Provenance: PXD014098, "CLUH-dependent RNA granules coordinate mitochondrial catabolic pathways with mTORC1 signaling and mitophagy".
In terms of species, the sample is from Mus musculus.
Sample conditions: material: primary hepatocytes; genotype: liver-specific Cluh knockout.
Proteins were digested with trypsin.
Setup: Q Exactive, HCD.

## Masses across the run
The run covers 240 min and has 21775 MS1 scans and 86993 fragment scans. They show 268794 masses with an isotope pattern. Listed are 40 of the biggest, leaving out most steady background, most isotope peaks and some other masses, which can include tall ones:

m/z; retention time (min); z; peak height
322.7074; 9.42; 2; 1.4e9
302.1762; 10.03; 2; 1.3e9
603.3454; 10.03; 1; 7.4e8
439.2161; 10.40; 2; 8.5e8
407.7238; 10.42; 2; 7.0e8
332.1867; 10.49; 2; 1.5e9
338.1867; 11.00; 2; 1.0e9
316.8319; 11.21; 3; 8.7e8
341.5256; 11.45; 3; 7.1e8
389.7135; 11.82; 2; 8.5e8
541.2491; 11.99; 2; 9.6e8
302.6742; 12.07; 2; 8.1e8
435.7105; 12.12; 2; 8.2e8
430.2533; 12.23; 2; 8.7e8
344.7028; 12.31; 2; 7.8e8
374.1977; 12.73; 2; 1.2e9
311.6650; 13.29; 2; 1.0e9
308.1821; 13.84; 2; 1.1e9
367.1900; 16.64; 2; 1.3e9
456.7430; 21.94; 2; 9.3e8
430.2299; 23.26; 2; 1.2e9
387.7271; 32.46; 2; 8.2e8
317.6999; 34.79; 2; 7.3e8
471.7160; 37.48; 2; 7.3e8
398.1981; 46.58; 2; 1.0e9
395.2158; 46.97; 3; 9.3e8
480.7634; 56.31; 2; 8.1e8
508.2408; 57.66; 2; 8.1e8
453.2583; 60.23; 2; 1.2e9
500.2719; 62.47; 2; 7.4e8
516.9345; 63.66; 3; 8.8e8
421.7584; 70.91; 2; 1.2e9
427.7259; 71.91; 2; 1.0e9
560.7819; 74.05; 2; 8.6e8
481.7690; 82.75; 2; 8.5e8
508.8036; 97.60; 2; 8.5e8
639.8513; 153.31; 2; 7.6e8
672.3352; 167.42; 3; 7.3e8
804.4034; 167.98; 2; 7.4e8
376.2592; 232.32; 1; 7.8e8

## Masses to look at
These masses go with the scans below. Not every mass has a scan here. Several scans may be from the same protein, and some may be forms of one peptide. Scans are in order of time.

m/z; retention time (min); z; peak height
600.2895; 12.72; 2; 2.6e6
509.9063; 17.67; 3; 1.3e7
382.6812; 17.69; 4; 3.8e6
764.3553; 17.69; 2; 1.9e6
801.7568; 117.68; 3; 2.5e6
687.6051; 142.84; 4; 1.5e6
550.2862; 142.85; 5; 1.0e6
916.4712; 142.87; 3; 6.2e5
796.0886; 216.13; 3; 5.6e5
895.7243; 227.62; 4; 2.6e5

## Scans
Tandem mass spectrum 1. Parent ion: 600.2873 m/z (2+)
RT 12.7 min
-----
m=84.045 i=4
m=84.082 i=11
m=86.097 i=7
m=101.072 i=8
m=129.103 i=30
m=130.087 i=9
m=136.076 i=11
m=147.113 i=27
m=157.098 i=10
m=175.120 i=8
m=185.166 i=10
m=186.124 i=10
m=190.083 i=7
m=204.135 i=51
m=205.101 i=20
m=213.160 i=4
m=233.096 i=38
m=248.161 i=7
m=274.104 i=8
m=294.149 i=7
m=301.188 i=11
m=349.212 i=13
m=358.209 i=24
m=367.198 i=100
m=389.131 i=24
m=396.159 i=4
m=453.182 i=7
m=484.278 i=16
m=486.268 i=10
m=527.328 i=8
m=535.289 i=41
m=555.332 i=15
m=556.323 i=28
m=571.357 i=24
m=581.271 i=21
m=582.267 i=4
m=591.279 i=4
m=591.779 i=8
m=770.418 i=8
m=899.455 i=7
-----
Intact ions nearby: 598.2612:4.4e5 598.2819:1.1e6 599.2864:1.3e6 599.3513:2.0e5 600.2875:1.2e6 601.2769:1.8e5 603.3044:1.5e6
Interpretation: DGQENGHITTK
Confidence: 0.90
Alternatives: none close
Protein: Cation-independent mannose-6-phosphate receptor (Igf2r, Q07113)
Explained peaks: 147.113 y1, 248.161 y2, 349.212 y3, 770.418 y7, 899.455 y8, 129.103 y1-H2O, 130.087 y1-NH3, 591.279 p-H2O^2+, 591.779 p-NH3^2+, 84.045 imm E-H2O, 84.082 imm K-NH3, 86.097 imm L/I, 101.072 imm Q

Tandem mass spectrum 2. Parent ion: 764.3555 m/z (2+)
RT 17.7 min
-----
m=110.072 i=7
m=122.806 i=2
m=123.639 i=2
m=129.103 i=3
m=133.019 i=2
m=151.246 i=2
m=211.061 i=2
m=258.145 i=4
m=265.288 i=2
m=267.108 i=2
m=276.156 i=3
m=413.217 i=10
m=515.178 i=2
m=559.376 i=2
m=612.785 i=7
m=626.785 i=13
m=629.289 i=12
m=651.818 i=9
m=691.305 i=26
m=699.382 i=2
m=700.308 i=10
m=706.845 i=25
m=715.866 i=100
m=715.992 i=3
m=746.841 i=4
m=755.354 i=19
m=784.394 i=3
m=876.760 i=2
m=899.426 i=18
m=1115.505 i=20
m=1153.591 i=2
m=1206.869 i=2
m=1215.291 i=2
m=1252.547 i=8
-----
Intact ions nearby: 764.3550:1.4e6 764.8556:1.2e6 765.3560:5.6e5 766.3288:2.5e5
Interpretation: DREVNAVDSEHEK
Confidence: 0.99
Alternatives: none close
Protein: Insulin-degrading enzyme (Ide, Q9JHR7)
Explained peaks: 276.156 y2, 413.217 y3, 629.289 y5, 706.845 y12^2+, 784.394 b7, 899.426 b8, 1115.505 b10, 1252.547 b11, 626.785 b11^2+, 691.305 b12^2+, 129.103 y1-H2O, 258.145 y2-H2O, 755.354 p-H2O^2+, 267.108 internal EH, 110.072 imm H

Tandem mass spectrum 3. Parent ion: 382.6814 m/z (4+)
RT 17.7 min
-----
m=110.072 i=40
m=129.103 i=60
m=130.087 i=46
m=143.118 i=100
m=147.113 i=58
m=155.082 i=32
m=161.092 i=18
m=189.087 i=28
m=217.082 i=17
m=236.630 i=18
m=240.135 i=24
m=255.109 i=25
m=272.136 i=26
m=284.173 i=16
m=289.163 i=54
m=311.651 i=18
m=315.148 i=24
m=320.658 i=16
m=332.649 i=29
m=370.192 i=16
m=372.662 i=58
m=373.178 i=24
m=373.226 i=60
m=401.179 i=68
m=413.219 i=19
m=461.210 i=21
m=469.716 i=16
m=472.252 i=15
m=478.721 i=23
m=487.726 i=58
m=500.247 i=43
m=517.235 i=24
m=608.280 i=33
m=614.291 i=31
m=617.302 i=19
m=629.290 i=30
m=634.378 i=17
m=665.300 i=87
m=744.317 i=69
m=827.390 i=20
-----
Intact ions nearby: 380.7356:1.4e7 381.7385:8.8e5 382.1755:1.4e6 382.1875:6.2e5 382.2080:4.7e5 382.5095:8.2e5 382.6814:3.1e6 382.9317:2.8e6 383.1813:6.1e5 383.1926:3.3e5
Interpretation: DREVNAVDSEHEK
Confidence: 0.99
Alternatives: none close
Protein: Insulin-degrading enzyme (Ide, Q9JHR7)
Explained peaks: 147.113 y1, 413.219 y3, 629.290 y5, 315.148 y5^2+, 744.317 y6, 372.662 y6^2+, 272.136 b2, 401.179 b3, 500.247 b4, 614.291 b5, 461.210 b12^3+, 129.103 y1-H2O, 130.087 y1-NH3, 255.109 b2-NH3, 472.252 a4, 189.087 internal SE-CO, 217.082 internal SE, 110.072 imm H

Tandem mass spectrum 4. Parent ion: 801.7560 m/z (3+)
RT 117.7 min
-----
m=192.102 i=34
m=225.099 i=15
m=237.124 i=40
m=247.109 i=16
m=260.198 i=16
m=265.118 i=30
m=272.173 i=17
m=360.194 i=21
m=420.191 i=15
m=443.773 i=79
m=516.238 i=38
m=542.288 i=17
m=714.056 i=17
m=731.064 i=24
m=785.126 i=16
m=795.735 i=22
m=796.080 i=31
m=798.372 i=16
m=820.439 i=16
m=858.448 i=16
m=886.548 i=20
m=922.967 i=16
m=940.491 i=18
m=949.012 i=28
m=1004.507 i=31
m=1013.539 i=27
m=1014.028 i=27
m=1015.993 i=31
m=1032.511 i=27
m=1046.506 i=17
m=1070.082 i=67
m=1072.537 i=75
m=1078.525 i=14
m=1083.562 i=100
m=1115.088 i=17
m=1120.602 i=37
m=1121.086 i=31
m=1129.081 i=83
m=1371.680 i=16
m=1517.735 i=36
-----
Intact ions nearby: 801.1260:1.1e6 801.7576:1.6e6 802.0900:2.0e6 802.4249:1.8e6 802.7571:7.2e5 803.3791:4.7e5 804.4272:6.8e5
Interpretation: YTLETRPNQEGIDVREELLK
Confidence: 0.90
Alternatives: none close
Protein: Insulin-degrading enzyme (Ide, Q9JHR7)
Explained peaks: 260.198 y2, 886.548 y7, 443.773 y7^2+, 820.439 y14^2+, 949.012 y16^2+, 1013.539 y17^2+, 1070.082 y18^2+, 1120.602 y19^2+, 265.118 b2, 1517.735 b13, 1015.993 b17^2+, 1072.537 b18^2+, 1129.081 b19^2+, 940.491 y16-NH3^2+, 247.109 b2-H2O, 360.194 b3-H2O, 237.124 a2, 796.080 p-NH3^3+

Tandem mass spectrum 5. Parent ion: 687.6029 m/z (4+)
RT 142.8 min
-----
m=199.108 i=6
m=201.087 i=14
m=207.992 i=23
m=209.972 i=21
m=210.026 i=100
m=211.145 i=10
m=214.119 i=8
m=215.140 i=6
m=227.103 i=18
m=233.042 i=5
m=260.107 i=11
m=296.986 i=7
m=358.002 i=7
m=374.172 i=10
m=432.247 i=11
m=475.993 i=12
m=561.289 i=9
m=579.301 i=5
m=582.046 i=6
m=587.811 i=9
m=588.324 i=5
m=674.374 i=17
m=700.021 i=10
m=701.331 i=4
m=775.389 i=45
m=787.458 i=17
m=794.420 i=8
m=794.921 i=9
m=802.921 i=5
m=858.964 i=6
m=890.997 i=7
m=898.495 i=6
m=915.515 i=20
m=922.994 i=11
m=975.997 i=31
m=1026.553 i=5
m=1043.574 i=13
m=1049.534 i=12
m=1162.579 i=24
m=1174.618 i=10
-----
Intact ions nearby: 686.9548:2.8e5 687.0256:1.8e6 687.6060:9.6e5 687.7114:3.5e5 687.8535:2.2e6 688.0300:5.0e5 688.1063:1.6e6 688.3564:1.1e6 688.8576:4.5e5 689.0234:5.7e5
Interpretation: NVPLPEFPEHPFQEEHLRQLYK
Confidence: 0.60
Alternatives: none close
Protein: Insulin-degrading enzyme (Ide, Q9JHR7), if the peptide is right
Explained peaks: 794.420 y12^2+, 975.997 y15^2+, 1049.534 y16^2+, 700.021 y16^3+, 1162.579 y18^2+, 775.389 y18^3+, 214.119 b2, 374.172 internal PEF, 794.921 y12^2+ iso1

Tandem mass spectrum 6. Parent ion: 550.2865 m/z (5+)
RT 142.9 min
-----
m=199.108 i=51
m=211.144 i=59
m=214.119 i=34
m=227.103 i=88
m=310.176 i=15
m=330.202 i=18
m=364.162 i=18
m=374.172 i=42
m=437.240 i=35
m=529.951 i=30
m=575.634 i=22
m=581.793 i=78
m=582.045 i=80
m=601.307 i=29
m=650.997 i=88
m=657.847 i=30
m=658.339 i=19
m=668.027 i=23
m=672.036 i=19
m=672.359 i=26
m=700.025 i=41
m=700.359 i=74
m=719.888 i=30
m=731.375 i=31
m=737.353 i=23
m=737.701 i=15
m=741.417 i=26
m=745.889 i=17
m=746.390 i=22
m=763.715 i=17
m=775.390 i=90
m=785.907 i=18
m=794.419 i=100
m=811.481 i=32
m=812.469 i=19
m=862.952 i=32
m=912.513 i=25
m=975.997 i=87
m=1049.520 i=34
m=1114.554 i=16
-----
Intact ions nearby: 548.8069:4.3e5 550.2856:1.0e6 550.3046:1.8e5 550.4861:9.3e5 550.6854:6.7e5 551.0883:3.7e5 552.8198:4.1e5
Interpretation: NVPLPEFPEHPFQEEHLRQLYK
Confidence: 0.90
Alternatives: none close
Protein: Insulin-degrading enzyme (Ide, Q9JHR7)
Explained peaks: 310.176 y2, 672.359 y10^2+, 745.889 y11^2+, 794.419 y12^2+, 529.951 y12^3+, 862.952 y13^2+, 575.634 y13^3+, 975.997 y15^2+, 650.997 y15^3+, 1049.520 y16^2+, 700.025 y16^3+, 775.390 y18^3+, 214.119 b2, 785.907 y12-NH3^2+, 199.108 internal PE-CO, 211.144 internal PL, 227.103 internal PE, 364.162 internal PEH, 374.172 internal PEF, 437.240 internal PLPE, 700.359 y16^3+ iso1, 746.390 y11^2+ iso1

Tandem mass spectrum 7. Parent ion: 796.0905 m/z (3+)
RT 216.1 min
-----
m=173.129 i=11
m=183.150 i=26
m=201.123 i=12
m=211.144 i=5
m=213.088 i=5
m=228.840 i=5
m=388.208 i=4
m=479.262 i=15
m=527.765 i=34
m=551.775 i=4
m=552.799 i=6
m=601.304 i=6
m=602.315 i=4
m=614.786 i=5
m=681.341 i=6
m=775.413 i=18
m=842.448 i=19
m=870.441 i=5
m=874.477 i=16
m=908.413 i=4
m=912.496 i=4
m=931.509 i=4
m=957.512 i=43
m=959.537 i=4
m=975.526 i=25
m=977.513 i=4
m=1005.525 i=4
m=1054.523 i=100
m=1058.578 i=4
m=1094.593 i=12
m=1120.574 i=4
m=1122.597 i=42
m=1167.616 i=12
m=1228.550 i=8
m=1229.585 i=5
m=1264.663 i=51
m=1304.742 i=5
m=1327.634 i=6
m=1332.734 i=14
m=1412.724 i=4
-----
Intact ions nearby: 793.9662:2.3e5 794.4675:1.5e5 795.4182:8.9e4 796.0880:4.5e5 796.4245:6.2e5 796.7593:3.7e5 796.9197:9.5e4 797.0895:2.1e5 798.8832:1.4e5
Interpretation: DIRNLYVTFPIPDLQQYYK
Confidence: 0.99
Alternatives: none close
Protein: Insulin-degrading enzyme (Ide, Q9JHR7)
Explained peaks: 601.304 y4, 842.448 y6, 1054.523 y8, 527.765 y8^2+, 1167.616 y9, 1264.663 y10, 775.413 b6, 388.208 b6^2+, 874.477 b7, 975.526 b8, 1122.597 b9, 1332.734 b11, 957.512 b16^2+, 1120.574 b18^2+, 479.262 b8-H2O^2+, 552.799 b9-H2O^2+, 201.123 a2, 1304.742 a11, 183.150 internal PI-CO, 211.144 internal PI, 213.088 internal PD

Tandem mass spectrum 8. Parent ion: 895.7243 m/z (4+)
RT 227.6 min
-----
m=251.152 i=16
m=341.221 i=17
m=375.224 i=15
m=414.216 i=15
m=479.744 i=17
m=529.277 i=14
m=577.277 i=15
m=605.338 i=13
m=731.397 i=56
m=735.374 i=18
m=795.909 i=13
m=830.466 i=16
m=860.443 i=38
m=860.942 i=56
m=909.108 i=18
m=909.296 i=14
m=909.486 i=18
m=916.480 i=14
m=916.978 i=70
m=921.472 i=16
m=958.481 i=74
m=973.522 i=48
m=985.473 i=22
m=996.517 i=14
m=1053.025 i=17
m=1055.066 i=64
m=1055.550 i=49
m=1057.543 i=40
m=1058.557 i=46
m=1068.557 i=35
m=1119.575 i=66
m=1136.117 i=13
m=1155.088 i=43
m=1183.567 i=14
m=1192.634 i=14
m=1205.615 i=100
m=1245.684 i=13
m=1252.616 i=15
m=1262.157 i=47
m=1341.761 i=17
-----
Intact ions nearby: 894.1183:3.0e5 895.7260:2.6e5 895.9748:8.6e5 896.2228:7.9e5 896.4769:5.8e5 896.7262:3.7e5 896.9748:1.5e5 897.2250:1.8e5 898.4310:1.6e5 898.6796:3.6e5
Interpretation: LHYYPLNGVLTAEYLLEEFRPDLIDMVLDK
Confidence: 0.90
Alternatives: none close
Protein: Insulin-degrading enzyme (Ide, Q9JHR7)
Explained peaks: 375.224 y3, 605.338 y5, 731.397 y12^2+, 795.909 y13^2+, 860.443 y14^2+, 916.978 y15^2+, 973.522 y16^2+, 1055.066 y17^2+, 1119.575 y18^2+, 1155.088 y19^2+, 1205.615 y20^2+, 1262.157 y21^2+, 251.152 b2, 414.216 b3, 577.277 b4, 958.481 b8, 479.744 b8^2+, 1057.543 b9, 529.277 b9^2+, 916.480 b23^3+, 860.942 y14^2+ iso1

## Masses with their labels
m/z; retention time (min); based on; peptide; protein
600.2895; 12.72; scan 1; DGQENGHITTK; Igf2r
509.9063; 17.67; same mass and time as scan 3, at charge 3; DREVNAVDSEHEK; Ide
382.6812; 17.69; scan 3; DREVNAVDSEHEK; Ide
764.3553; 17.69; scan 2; DREVNAVDSEHEK; Ide
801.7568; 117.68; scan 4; YTLETRPNQEGIDVREELLK; Ide
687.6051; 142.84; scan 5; NVPLPEFPEHPFQEEHLRQLYK (uncertain); Ide, if the peptide is right
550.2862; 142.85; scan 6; NVPLPEFPEHPFQEEHLRQLYK; Ide
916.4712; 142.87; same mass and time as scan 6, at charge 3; NVPLPEFPEHPFQEEHLRQLYK; Ide
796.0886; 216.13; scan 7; DIRNLYVTFPIPDLQQYYK; Ide
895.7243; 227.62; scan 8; LHYYPLNGVLTAEYLLEEFRPDLIDMVLDK; Ide

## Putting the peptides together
- Scans 2, 3, 4, 6, 7 and 8: 5 peptides of Insulin-degrading enzyme (Ide, Q9JHR7). These scans cover residues 180-192, 224-243, 282-303, 309-327 and 441-470 of its 1019 residues. Scan 5 may belong here too.